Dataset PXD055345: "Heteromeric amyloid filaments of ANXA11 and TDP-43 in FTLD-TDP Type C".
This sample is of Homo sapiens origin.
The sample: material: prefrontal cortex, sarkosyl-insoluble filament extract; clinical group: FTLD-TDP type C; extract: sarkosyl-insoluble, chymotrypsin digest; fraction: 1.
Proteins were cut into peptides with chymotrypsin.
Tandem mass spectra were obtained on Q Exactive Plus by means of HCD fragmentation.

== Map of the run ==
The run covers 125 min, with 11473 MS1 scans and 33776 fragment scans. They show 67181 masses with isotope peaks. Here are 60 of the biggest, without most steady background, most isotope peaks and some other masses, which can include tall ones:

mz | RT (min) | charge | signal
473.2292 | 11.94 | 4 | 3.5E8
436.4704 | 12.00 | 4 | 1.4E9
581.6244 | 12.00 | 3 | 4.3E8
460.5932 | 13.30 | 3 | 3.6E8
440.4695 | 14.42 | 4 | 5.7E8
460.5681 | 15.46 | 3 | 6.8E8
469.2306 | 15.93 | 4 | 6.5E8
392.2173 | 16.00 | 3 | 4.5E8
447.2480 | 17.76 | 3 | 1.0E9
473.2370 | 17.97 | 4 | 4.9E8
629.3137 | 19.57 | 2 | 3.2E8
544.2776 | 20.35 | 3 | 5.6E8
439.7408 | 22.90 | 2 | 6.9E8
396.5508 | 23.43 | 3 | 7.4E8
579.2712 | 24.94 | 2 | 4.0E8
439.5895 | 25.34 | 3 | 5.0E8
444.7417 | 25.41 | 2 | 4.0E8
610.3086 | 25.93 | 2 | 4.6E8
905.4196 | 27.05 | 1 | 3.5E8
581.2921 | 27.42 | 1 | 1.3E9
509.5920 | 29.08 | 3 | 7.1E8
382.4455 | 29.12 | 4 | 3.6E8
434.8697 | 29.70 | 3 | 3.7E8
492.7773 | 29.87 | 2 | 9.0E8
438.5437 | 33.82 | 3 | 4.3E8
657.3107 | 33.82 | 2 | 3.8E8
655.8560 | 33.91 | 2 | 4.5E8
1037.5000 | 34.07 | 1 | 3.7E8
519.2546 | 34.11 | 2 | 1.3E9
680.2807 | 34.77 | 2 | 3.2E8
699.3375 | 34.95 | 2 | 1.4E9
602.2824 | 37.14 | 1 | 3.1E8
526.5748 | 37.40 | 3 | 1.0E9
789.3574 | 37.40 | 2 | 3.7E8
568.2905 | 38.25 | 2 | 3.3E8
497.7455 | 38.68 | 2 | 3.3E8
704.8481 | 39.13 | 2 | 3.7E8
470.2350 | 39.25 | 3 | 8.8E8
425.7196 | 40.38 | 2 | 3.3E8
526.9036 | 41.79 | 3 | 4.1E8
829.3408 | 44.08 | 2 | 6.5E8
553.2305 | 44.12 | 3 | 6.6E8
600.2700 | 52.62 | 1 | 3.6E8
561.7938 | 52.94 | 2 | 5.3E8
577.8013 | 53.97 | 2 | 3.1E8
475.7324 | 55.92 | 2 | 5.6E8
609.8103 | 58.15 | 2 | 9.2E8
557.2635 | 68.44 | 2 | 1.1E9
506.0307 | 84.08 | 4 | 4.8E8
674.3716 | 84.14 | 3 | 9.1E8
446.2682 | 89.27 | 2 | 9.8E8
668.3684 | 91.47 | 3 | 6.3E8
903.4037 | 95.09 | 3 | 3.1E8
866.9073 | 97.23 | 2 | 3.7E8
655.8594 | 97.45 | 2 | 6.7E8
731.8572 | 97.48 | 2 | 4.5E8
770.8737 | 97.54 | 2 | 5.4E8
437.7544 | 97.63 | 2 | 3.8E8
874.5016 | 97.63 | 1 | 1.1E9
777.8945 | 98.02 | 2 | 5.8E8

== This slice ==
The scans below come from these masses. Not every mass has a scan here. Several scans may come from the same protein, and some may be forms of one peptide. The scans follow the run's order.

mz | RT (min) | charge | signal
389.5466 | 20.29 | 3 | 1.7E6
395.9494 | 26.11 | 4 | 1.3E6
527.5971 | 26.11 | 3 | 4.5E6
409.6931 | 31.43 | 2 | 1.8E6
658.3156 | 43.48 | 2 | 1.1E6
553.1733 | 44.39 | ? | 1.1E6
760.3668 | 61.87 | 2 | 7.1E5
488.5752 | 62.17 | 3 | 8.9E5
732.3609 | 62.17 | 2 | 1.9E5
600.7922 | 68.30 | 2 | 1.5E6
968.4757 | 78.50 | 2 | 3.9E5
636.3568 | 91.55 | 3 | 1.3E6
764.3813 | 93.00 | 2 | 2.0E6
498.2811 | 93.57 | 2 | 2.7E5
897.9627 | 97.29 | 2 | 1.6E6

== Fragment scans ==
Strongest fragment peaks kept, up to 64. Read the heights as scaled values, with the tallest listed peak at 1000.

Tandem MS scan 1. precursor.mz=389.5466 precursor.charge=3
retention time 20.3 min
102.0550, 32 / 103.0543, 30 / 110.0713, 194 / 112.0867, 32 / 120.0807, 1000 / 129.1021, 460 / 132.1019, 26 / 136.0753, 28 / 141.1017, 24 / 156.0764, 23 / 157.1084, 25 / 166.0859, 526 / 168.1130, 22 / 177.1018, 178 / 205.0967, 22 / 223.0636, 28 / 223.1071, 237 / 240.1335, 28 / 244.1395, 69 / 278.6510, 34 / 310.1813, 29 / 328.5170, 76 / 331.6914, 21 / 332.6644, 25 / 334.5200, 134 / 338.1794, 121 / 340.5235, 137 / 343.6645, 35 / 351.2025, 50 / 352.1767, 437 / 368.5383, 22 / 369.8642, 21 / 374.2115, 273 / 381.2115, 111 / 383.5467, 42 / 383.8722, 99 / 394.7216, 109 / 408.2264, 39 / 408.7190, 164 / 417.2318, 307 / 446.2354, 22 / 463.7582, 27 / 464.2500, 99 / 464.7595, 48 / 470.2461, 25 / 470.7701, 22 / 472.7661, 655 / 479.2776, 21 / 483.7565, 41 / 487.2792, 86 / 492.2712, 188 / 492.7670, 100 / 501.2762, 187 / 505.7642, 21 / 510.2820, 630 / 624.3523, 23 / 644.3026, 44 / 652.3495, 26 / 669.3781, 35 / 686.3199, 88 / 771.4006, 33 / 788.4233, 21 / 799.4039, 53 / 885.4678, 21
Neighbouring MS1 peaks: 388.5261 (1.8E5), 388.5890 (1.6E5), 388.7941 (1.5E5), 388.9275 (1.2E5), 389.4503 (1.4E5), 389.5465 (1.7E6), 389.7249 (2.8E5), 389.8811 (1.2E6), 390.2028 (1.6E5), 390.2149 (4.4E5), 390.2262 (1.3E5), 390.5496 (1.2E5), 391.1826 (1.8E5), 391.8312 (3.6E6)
Top candidate: RSSRSEIKGF (confidence 99%)
From: Heterogeneous nuclear ribonucleoprotein H3 (HNRNPH3, P31942)
Marked peaks:
166.0859	y1 +F
223.1071	y2 +G
351.2025	y3 +K
505.7642	y9^2+
244.1395	b2 +RS
352.1767	b6^2+
408.7190	b7^2+ +I
472.7661	b8^2+ +K
501.2762	b9^2+ +G
205.0967	y2-18
470.2461	b4-17
278.6510	b5-18^2+
686.3199	b6-17
343.6645	b6-17^2+
799.4039	b7-17
463.7582	b8-18^2+
464.2500	b8-17^2+
492.2712	b9-18^2+
492.7670	b9-17^2+
383.5467	parent-18^3+
383.8722	parent-17^3+
102.0550	Imm-E
112.0867	Imm-R-17
120.0807	Imm-F

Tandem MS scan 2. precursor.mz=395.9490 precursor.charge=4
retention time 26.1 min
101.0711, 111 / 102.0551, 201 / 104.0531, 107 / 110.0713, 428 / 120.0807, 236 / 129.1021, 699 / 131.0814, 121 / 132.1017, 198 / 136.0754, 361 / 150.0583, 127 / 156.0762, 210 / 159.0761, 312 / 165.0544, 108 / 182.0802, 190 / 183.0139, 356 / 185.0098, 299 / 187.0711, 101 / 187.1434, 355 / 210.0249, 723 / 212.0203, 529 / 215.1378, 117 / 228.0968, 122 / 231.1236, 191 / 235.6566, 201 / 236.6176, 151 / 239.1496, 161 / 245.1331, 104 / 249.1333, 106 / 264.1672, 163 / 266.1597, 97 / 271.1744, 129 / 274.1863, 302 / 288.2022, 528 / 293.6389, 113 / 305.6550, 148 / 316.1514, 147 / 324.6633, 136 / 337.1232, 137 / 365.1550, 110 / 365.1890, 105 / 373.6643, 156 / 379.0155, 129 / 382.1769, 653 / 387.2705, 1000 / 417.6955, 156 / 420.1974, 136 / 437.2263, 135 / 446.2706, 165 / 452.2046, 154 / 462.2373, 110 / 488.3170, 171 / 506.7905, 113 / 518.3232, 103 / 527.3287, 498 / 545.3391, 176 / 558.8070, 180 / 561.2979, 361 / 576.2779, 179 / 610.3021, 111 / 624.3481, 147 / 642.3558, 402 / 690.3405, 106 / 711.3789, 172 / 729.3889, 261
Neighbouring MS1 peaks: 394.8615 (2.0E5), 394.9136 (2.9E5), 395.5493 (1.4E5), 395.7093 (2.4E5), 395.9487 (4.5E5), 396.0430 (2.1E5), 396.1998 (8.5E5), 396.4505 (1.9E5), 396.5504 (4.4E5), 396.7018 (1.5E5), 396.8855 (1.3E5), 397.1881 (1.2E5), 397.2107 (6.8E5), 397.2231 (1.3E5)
Top candidate: KHNGPNDASDGTVRL (confidence 99%)
From: Heterogeneous nuclear ribonucleoprotein H3 (HNRNPH3, P31942)
Marked peaks:
132.1017	y1 +L
288.2022	y2 +R
387.2705	y3 +V
488.3170	y4 +T
545.3391	y5 +G
266.1597	b2 +KH
437.2263	b4 +NG
324.6633	b6^2+ +PN
382.1769	b7^2+ +D
417.6955	b8^2+ +A
365.1550	b11^3+ +SDG
271.1744	y2-17
235.6566	y4-18^2+
527.3287	y5-18
264.1672	y5-18^2+
642.3558	y6-18
729.3889	y7-18
249.1333	b2-17
420.1974	b4-17
316.1514	b6-17^2+
373.6643	b7-17^2+
452.2046	b9-18^2+
131.0814	internal AS-28
159.0761	internal AS
187.0711	internal DA
110.0713	Imm-H

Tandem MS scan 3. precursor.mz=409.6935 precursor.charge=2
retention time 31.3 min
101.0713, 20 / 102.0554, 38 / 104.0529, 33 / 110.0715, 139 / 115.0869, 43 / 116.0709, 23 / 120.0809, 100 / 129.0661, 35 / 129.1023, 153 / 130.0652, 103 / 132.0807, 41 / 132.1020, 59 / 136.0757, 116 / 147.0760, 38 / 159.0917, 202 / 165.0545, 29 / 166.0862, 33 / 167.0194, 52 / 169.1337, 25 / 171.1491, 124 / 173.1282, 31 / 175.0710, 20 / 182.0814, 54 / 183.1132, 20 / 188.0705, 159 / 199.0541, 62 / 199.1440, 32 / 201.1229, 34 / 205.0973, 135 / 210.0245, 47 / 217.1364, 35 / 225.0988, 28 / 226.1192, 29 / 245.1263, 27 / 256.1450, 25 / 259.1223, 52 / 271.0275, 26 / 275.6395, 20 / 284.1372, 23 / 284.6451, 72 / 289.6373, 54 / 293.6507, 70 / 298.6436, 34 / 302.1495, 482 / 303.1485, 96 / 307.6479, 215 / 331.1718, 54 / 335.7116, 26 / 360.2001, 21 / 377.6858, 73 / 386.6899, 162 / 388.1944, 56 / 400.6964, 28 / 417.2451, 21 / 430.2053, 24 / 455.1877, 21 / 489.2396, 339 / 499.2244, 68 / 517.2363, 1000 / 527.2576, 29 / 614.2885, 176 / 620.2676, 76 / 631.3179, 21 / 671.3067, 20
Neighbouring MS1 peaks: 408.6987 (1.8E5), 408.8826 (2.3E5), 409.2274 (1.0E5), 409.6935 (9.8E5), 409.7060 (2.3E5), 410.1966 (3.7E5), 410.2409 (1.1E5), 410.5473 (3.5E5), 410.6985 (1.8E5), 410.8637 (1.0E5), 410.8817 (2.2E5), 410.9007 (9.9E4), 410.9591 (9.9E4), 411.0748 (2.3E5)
Top candidate: SSRGEPW (confidence 99%)
From: Isoform 4 of Myelin-associated oligodendrocyte basic protein (MOBP, Q13875-4)
Marked peaks:
205.0973	y1 +W
302.1495	y2 +P
175.0710	b2 +SS
331.1718	b3 +R
388.1944	b4 +G
517.2363	b5 +E
259.1223	b5^2+
614.2885	b6 +P
307.6479	b6^2+
284.1372	y2-18
499.2244	b5-18
298.6436	b6-18^2+
147.0760	a2
360.2001	a4
489.2396	a5
430.2053	internal SRGE
102.0554	Imm-E
159.0917	Imm-W

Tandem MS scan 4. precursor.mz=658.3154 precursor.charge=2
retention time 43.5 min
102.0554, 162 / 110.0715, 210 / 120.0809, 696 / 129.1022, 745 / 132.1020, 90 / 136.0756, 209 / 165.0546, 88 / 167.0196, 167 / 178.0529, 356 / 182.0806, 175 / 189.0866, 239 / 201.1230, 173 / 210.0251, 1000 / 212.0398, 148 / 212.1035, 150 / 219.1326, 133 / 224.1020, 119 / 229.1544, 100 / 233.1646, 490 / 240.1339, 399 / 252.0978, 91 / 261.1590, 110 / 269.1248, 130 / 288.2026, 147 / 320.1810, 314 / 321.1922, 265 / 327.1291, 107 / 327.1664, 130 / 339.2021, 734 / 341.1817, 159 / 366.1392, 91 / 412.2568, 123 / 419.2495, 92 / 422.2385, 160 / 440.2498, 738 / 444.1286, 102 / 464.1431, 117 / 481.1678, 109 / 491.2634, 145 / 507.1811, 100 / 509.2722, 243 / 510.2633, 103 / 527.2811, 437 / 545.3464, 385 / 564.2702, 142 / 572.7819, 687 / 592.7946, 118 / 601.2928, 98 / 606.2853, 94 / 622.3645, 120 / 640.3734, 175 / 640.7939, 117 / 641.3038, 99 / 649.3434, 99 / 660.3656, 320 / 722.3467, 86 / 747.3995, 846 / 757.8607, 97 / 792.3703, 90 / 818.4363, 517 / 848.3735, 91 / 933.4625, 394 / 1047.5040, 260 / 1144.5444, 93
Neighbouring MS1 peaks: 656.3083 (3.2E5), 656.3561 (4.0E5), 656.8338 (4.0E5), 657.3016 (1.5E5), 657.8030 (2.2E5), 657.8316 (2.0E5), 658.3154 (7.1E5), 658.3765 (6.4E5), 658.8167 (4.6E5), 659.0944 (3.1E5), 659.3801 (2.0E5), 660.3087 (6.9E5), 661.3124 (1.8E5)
Top candidate: NGPNDASDGTVRL (confidence 99%)
From: Heterogeneous nuclear ribonucleoprotein H3 (HNRNPH3, P31942)
Marked peaks:
132.1020	y1 +L
288.2026	y2 +R
660.3656	y6
747.3995	y7 +S
818.4363	y8 +A
933.4625	y9 +D
1047.5040	y10 +N
572.7819	y11^2+ +P
601.2928	y12^2+ +G
269.1248	b3 +NGP
564.2702	y11-17^2+
252.0978	b3-17
366.1392	b4-17
481.1678	b5-17
327.1291	internal PND

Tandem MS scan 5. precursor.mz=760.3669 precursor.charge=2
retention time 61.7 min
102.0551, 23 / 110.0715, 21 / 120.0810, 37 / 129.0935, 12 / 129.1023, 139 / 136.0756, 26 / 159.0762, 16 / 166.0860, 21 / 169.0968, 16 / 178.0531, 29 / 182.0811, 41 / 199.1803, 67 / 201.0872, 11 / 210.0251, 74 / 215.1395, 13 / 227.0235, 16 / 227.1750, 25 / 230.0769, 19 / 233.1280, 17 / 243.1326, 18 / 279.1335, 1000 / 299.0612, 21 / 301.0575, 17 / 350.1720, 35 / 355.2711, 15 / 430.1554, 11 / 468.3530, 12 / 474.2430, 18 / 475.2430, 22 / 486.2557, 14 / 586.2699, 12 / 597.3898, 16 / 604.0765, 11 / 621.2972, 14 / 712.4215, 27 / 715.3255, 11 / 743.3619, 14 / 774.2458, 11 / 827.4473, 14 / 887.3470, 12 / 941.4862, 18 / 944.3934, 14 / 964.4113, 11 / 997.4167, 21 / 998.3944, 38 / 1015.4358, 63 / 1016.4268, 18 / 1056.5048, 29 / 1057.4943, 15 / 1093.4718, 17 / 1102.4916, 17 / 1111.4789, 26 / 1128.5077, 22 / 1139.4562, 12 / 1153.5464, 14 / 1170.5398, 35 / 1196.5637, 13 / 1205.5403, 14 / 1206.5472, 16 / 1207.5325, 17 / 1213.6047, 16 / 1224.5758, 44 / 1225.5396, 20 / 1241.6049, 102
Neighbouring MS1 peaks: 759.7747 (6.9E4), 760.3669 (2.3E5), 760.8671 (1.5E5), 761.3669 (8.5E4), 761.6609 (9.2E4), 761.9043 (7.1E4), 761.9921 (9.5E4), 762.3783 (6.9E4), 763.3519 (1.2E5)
Top candidate: IIKIEDDNDNAPY (confidence 99%)
From: Desmocollin-1 (DSC1, Q08554), a common contaminant
Marked peaks:
182.0811	y1 +Y
279.1335	y2 +P
350.1720	y3 +A
227.1750	b2 +II
355.2711	b3 +K
468.3530	b4 +I
597.3898	b5 +E
712.4215	b6 +D
827.4473	b7 +D
941.4862	b8 +N
1056.5048	b9 +D
1241.6049	b11 +NA
621.2972	b11^2+
1153.5464	b10-17
1224.5758	b11-17
199.1803	a2
1213.6047	a11
169.0968	internal AP
215.1395	internal IE-28
230.0769	internal DN
243.1326	internal IE
486.2557	internal KIED
102.0551	Imm-E
136.0756	Imm-Y

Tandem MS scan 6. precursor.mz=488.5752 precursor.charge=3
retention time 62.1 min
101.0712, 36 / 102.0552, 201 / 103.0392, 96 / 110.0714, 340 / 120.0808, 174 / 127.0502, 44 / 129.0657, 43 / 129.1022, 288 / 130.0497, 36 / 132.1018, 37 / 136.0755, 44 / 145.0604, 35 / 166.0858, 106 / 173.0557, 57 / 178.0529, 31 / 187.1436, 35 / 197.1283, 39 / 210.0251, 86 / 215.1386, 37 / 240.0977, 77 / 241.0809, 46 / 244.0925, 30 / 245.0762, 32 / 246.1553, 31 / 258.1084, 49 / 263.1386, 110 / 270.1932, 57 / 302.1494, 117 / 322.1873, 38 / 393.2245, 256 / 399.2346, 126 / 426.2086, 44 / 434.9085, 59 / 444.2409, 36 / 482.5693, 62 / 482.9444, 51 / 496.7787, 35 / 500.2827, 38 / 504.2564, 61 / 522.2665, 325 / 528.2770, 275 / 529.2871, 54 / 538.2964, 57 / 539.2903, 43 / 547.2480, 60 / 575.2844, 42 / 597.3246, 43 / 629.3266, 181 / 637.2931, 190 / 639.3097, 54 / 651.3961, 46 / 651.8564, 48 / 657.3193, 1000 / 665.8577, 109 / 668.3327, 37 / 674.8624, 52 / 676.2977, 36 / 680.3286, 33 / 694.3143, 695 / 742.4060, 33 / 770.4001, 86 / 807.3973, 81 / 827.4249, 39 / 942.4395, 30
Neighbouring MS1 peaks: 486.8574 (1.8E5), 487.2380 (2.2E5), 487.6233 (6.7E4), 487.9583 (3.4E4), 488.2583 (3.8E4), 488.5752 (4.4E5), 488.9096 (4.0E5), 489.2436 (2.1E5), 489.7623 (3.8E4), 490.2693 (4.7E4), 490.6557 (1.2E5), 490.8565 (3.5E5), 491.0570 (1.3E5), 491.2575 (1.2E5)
Top candidate: RIEEELGDEARF (confidence 99%)
From: Gamma-enolase (ENO2, P09104)
Marked peaks:
166.0858	y1 +F
322.1873	y2 +R
393.2245	y3 +A
522.2665	y4 +E
637.2931	y5 +D
694.3143	y6 +G
807.3973	y7 +L
270.1932	b2 +RI
399.2346	b3 +E
528.2770	b4 +E
657.3193	b5 +E
770.4001	b6 +L
827.4249	b7 +G
504.2564	y4-18
676.2977	y6-18
639.3097	b5-18
500.2827	a4
629.3266	a5
742.4060	a6
482.5693	parent-18^3+
145.0604	internal GD-28
173.0557	internal GD
245.0762	internal DE
102.0552	Imm-E
120.0808	Imm-F

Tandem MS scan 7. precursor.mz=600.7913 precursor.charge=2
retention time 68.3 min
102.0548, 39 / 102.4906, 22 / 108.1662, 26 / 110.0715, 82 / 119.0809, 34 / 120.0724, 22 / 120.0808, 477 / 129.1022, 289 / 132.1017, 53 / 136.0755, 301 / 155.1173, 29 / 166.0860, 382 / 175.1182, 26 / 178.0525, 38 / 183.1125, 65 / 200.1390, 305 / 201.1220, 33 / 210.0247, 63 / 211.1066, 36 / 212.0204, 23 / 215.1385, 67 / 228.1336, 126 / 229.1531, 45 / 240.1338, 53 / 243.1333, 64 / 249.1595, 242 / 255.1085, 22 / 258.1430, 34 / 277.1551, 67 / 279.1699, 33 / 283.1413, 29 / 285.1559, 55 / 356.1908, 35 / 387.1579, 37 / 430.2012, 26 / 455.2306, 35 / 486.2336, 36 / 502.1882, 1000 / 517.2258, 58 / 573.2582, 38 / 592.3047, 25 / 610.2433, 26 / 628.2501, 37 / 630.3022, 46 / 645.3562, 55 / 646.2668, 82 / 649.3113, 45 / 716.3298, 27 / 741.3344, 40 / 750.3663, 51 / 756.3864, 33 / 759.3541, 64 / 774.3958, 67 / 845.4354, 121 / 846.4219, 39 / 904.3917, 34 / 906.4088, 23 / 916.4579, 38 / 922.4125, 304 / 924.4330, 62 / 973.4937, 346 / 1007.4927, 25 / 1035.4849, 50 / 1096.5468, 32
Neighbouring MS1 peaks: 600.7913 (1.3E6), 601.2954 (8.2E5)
Top candidate: YIEKDTGDIF (confidence 98%)
From: Desmocollin-1 (DSC1, Q08554), a common contaminant
Marked peaks:
166.0860	y1 +F
279.1699	y2 +I
924.4330	y8
277.1551	b2 +YI
649.3113	b5 +EKD
750.3663	b6 +T
922.4125	b8 +GD
1035.4849	b9 +I
906.4088	y8-18
904.3917	b8-18
249.1595	a2
102.0548	Imm-E
120.0808	Imm-F
136.0755	Imm-Y
Looks chimeric with: NLGAAEEVERL (2+, m/z 600.81): y1 132.1017, b2 228.1336, b3 285.1559, b4 356.1908, y5 645.3562, y6 774.3958, y7 845.4354, y9 973.4937

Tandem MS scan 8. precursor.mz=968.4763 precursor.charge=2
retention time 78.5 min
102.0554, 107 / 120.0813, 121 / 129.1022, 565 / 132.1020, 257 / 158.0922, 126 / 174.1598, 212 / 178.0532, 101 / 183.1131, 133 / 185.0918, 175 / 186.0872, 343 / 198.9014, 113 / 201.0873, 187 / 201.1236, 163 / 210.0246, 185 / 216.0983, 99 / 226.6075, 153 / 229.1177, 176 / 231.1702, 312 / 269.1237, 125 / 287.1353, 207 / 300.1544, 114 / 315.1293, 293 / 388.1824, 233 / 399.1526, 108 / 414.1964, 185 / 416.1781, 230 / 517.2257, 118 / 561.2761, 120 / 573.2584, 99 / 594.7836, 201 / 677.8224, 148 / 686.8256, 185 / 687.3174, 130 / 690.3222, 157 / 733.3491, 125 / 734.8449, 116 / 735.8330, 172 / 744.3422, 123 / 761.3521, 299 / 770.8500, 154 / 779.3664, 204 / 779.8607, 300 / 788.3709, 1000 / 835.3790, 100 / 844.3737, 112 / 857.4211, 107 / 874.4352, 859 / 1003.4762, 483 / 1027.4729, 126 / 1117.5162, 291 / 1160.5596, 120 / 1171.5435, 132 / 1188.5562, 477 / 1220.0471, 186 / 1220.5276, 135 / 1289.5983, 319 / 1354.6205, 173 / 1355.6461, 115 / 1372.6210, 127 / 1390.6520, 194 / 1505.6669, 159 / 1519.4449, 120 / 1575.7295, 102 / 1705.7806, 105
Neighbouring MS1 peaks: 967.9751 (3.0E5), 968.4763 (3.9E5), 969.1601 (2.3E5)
Top candidate: EFQREAIENATTNAEVL with an M+1 precursor (confidence 99%)
From: Charged multivesicular body protein 4a (CHMP4A, Q9BY43)
Marked peaks:
132.1020	y1 +L
231.1702	y2 +V
561.2761	b4
690.3222	b5 +E
761.3521	b6 +A
874.4352	b7 +I
1003.4762	b8 +E
1117.5162	b9 +N
1188.5562	b10 +A
594.7836	b10^2+
1289.5983	b11 +T
1390.6520	b12 +T
1575.7295	b14 +NA
788.3709	b14^2+
857.4211	b7-17
1171.5435	b10-17
1372.6210	b12-18
686.8256	b12-18^2+
687.3174	b12-17^2+
744.3422	b13-17^2+
779.3664	b14-18^2+
779.8607	b14-17^2+
844.3737	b15-17^2+
102.0554	a1
1160.5596	a10
158.0922	internal NA-28
186.0872	internal NA
201.0873	internal EA
201.1236	internal EV-28
216.0983	internal TN
229.1177	internal EV
269.1237	internal NAT-18
287.1353	internal NAT
300.1544	internal AEV
315.1293	internal ENA
388.1824	internal NATT
414.1964	internal NAEV
416.1781	internal ENAT
120.0813	Imm-F

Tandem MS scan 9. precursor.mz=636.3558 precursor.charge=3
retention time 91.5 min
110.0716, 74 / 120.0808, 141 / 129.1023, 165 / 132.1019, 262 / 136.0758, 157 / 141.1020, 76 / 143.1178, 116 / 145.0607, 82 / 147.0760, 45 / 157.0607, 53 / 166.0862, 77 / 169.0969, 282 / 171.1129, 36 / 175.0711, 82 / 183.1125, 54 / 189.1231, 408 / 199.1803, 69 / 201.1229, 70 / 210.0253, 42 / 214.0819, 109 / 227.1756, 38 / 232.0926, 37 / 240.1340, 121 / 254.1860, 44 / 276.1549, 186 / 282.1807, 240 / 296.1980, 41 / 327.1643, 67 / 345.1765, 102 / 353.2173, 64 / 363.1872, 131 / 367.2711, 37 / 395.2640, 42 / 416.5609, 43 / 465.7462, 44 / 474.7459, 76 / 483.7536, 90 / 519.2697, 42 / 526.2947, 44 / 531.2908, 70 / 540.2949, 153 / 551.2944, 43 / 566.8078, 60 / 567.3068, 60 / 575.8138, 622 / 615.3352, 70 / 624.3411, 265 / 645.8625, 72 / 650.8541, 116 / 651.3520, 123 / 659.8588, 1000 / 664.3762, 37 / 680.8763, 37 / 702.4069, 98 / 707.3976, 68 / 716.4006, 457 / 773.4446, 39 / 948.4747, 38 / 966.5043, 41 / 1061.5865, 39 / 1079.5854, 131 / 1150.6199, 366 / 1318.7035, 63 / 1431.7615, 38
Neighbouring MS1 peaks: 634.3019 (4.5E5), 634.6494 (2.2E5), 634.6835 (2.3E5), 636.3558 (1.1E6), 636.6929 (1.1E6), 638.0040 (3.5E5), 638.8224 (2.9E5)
Top candidate: KAVDHINSTIAPALISSGL (confidence 99%)
From: Gamma-enolase (ENO2, P09104)
Marked peaks:
132.1019	y1 +L
189.1231	y2 +G
276.1549	y3 +S
363.1872	y4 +S
551.2944	b5
664.3762	b6 +I
966.5043	b9 +NST
483.7536	b9^2+
1079.5854	b10 +I
540.2949	b10^2+
1150.6199	b11 +A
575.8138	b11^2+
624.3411	b12^2+ +P
1318.7035	b13 +A
659.8588	b13^2+
716.4006	b14^2+ +L
171.1129	y2-18
345.1765	y4-18
183.1125	b2-17
282.1807	b3-17
141.1020	b3-18^2+
474.7459	b9-18^2+
531.2908	b10-18^2+
566.8078	b11-18^2+
615.3352	b12-18^2+
650.8541	b13-18^2+
651.3520	b13-17^2+
707.3976	b14-18^2+
145.0607	internal SG
147.0760	internal SS-28
157.0607	internal SS-18
169.0969	internal AP
175.0711	internal SS
199.1803	internal LI-28
201.1229	internal IS
214.0819	internal SSG-18
227.1756	internal LI
232.0926	internal SSG
240.1340	internal APA
353.2173	internal IAPA
395.2640	internal PALI
110.0716	Imm-H
567.3068	b11-18^2+ isotope

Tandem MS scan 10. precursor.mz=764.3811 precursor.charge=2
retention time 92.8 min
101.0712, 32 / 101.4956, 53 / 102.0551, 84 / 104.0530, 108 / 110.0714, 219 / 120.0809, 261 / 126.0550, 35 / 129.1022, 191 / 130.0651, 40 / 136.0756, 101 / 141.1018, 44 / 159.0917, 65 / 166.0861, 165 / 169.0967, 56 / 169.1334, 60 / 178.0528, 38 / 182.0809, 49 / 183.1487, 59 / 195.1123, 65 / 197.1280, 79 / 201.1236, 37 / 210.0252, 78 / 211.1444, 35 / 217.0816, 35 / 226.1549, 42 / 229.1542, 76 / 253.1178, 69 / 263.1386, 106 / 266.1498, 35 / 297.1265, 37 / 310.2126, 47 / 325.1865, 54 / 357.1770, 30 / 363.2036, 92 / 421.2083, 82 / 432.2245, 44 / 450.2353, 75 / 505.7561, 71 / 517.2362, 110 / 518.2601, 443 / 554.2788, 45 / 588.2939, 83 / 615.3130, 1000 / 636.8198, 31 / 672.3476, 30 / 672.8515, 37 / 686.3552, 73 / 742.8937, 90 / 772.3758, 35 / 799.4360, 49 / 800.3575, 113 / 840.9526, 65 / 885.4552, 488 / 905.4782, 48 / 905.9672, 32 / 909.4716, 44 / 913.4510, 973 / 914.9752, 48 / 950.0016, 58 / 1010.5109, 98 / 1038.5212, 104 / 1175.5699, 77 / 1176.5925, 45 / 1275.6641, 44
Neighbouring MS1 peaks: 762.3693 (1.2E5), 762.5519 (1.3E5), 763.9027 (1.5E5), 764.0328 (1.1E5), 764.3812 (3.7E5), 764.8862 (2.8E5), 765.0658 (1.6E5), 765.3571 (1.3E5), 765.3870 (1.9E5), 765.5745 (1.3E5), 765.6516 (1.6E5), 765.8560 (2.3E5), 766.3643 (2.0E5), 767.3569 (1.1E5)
Top candidate: SSRGEPWLPPPASF (confidence 99%)
From: Isoform 4 of Myelin-associated oligodendrocyte basic protein (MOBP, Q13875-4)
Marked peaks:
166.0861	y1 +F
253.1178	y2 +S
421.2083	y4 +PA
518.2601	y5 +P
615.3130	y6 +P
517.2362	b5
913.4510	b8 +PWL
1010.5109	b9 +P
505.7561	b9^2+
554.2788	b10^2+ +P
885.4552	a8
141.1018	internal PA-28
169.0967	internal PA
183.1487	internal LP-28
195.1123	internal PP
211.1444	internal LP
266.1498	internal PPA
363.2036	internal PPPA
450.2353	internal PPPAS
102.0551	Imm-E
120.0809	Imm-F
159.0917	Imm-W

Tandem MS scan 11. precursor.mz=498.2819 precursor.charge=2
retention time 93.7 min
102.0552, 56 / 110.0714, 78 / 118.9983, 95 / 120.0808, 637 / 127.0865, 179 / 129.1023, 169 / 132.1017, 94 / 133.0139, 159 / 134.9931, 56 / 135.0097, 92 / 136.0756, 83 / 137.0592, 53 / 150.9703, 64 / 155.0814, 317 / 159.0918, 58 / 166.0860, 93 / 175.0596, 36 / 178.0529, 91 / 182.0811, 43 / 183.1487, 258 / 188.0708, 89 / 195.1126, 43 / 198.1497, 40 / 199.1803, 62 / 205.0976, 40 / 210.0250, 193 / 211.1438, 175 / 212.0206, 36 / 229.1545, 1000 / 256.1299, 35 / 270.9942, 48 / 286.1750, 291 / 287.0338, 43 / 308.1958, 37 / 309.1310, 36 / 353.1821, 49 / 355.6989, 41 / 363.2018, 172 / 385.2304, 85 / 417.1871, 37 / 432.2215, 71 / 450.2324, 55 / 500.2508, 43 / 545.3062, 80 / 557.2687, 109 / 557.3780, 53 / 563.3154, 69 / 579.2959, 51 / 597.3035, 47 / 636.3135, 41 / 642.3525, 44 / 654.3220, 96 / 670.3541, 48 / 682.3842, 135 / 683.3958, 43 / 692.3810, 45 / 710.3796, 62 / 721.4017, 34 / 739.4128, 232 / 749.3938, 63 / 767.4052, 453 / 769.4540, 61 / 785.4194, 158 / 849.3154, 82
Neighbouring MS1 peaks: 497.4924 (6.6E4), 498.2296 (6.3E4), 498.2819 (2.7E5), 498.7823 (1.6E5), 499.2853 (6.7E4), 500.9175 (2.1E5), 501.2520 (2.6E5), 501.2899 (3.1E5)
Top candidate: LPPPASFGPL (confidence 95%)
From: Isoform 4 of Myelin-associated oligodendrocyte basic protein (MOBP, Q13875-4)
Marked peaks:
132.1017	y1 +L
229.1545	y2 +P
286.1750	y3 +G
785.4194	y8
211.1438	b2 +LP
308.1958	b3 +P
563.3154	b6 +PAS
710.3796	b7 +F
767.4052	b8 +G
670.3541	y7-18
545.3062	b6-18
692.3810	b7-18
749.3938	b8-18
183.1487	a2
739.4128	a8
127.0865	internal GP-28
155.0814	internal GP
195.1126	internal PP
205.0976	internal FG
256.1299	internal PAS
353.1821	internal PPAS
363.2018	internal PPPA
450.2324	internal PPPAS
500.2508	internal PPASF
557.2687	internal PPASFG
597.3035	internal PPPASF
120.0808	Imm-F

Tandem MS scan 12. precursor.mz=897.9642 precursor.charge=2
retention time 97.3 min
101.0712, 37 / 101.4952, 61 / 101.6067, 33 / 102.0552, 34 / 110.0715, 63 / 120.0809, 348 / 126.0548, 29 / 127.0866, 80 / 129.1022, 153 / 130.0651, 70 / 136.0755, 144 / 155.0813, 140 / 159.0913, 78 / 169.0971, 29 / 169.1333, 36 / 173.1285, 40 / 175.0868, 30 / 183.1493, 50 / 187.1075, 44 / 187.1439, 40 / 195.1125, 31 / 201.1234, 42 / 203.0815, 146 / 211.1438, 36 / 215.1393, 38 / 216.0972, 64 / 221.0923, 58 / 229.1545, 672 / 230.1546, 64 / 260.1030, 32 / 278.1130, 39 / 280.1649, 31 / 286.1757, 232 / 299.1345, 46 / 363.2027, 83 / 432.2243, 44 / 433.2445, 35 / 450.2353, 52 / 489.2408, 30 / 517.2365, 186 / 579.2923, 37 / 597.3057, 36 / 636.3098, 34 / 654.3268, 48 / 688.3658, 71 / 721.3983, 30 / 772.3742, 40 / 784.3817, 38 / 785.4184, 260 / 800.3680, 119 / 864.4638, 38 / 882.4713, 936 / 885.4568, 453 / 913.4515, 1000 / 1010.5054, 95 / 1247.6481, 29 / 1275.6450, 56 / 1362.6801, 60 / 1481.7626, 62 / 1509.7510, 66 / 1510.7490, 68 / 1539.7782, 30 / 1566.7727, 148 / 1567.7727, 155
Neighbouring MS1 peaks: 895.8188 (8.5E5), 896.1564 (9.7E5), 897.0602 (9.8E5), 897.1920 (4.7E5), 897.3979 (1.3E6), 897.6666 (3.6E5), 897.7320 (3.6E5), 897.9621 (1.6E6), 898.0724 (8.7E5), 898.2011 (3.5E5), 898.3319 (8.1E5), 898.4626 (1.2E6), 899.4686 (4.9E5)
Compared with scan 10, the neutral mass is about 267.17 Da heavier. Shared peaks include that scan's b5, b8 and b9. Shifted by that mass: scan 10's y1 to 433.2445 (y4 here), y4 to 688.3658 (y7 here), y5 to 785.4184 (y8 here), y6 to 882.4713 (y9 here).
Top candidate: SSRGEPWLPPPASFGPL (confidence 99%)
From: Isoform 4 of Myelin-associated oligodendrocyte basic protein (MOBP, Q13875-4)
Marked peaks:
229.1545	y2 +PL
286.1757	y3 +G
433.2445	y4 +F
688.3658	y7 +PAS
785.4184	y8 +P
882.4713	y9 +P
517.2365	b5
800.3680	b7 +PW
913.4515	b8 +L
1010.5054	b9 +P
1275.6450	b12 +PPA
1362.6801	b13 +S
1509.7510	b14 +F
1566.7727	b15 +G
211.1438	y2-18
864.4638	y9-18
489.2408	a5
772.3742	a7
885.4568	a8
1247.6481	a12
127.0866	internal GP-28
155.0813	internal GP
169.0971	internal PA
195.1125	internal PP
363.2027	internal PPPA
450.2353	internal PPPAS
597.3057	internal PPPASF
102.0552	Imm-E
120.0809	Imm-F
159.0913	Imm-W
1510.7490	b14 isotope
1567.7727	b15 isotope

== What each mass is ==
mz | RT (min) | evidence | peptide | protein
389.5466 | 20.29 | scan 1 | RSSRSEIKGF | HNRNPH3
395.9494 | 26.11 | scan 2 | KHNGPNDASDGTVRL | HNRNPH3
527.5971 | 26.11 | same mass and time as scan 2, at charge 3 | KHNGPNDASDGTVRL | HNRNPH3
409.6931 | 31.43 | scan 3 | SSRGEPW | MOBP
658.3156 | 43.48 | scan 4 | NGPNDASDGTVRL | HNRNPH3
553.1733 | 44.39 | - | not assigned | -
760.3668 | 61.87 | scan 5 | IIKIEDDNDNAPY | DSC1, a contaminant
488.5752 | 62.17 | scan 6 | RIEEELGDEARF | ENO2
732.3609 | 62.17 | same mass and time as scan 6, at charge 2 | RIEEELGDEARF | ENO2
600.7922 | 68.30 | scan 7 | YIEKDTGDIF | DSC1, a contaminant
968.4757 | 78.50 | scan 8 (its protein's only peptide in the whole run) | EFQREAIENATTNAEVL with an M+1 precursor | CHMP4A (rests on one peptide)
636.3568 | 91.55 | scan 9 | KAVDHINSTIAPALISSGL | ENO2
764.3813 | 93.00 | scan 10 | SSRGEPWLPPPASF | MOBP
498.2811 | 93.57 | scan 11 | LPPPASFGPL | MOBP
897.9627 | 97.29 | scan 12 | SSRGEPWLPPPASFGPL | MOBP

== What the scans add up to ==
- Scans 1, 2 and 4: 3 peptides of Heterogeneous nuclear ribonucleoprotein H3 (HNRNPH3, P31942). These scans cover residues 6-20 and 90-99 of its 346 residues.
- Scans 3, 10, 11 and 12: 4 peptides of Isoform 4 of Myelin-associated oligodendrocyte basic protein (MOBP, Q13875-4). These scans cover residues 76-92 of its 206 residues.
- Scans 5 and 7: 2 peptides of Desmocollin-1 (DSC1, Q08554), a common contaminant. These scans cover residues 186-195 and 229-241 of its 894 residues.
- Scans 6 and 9: 2 peptides of Gamma-enolase (ENO2, P09104). These scans cover residues 64-82 and 412-423 of its 434 residues.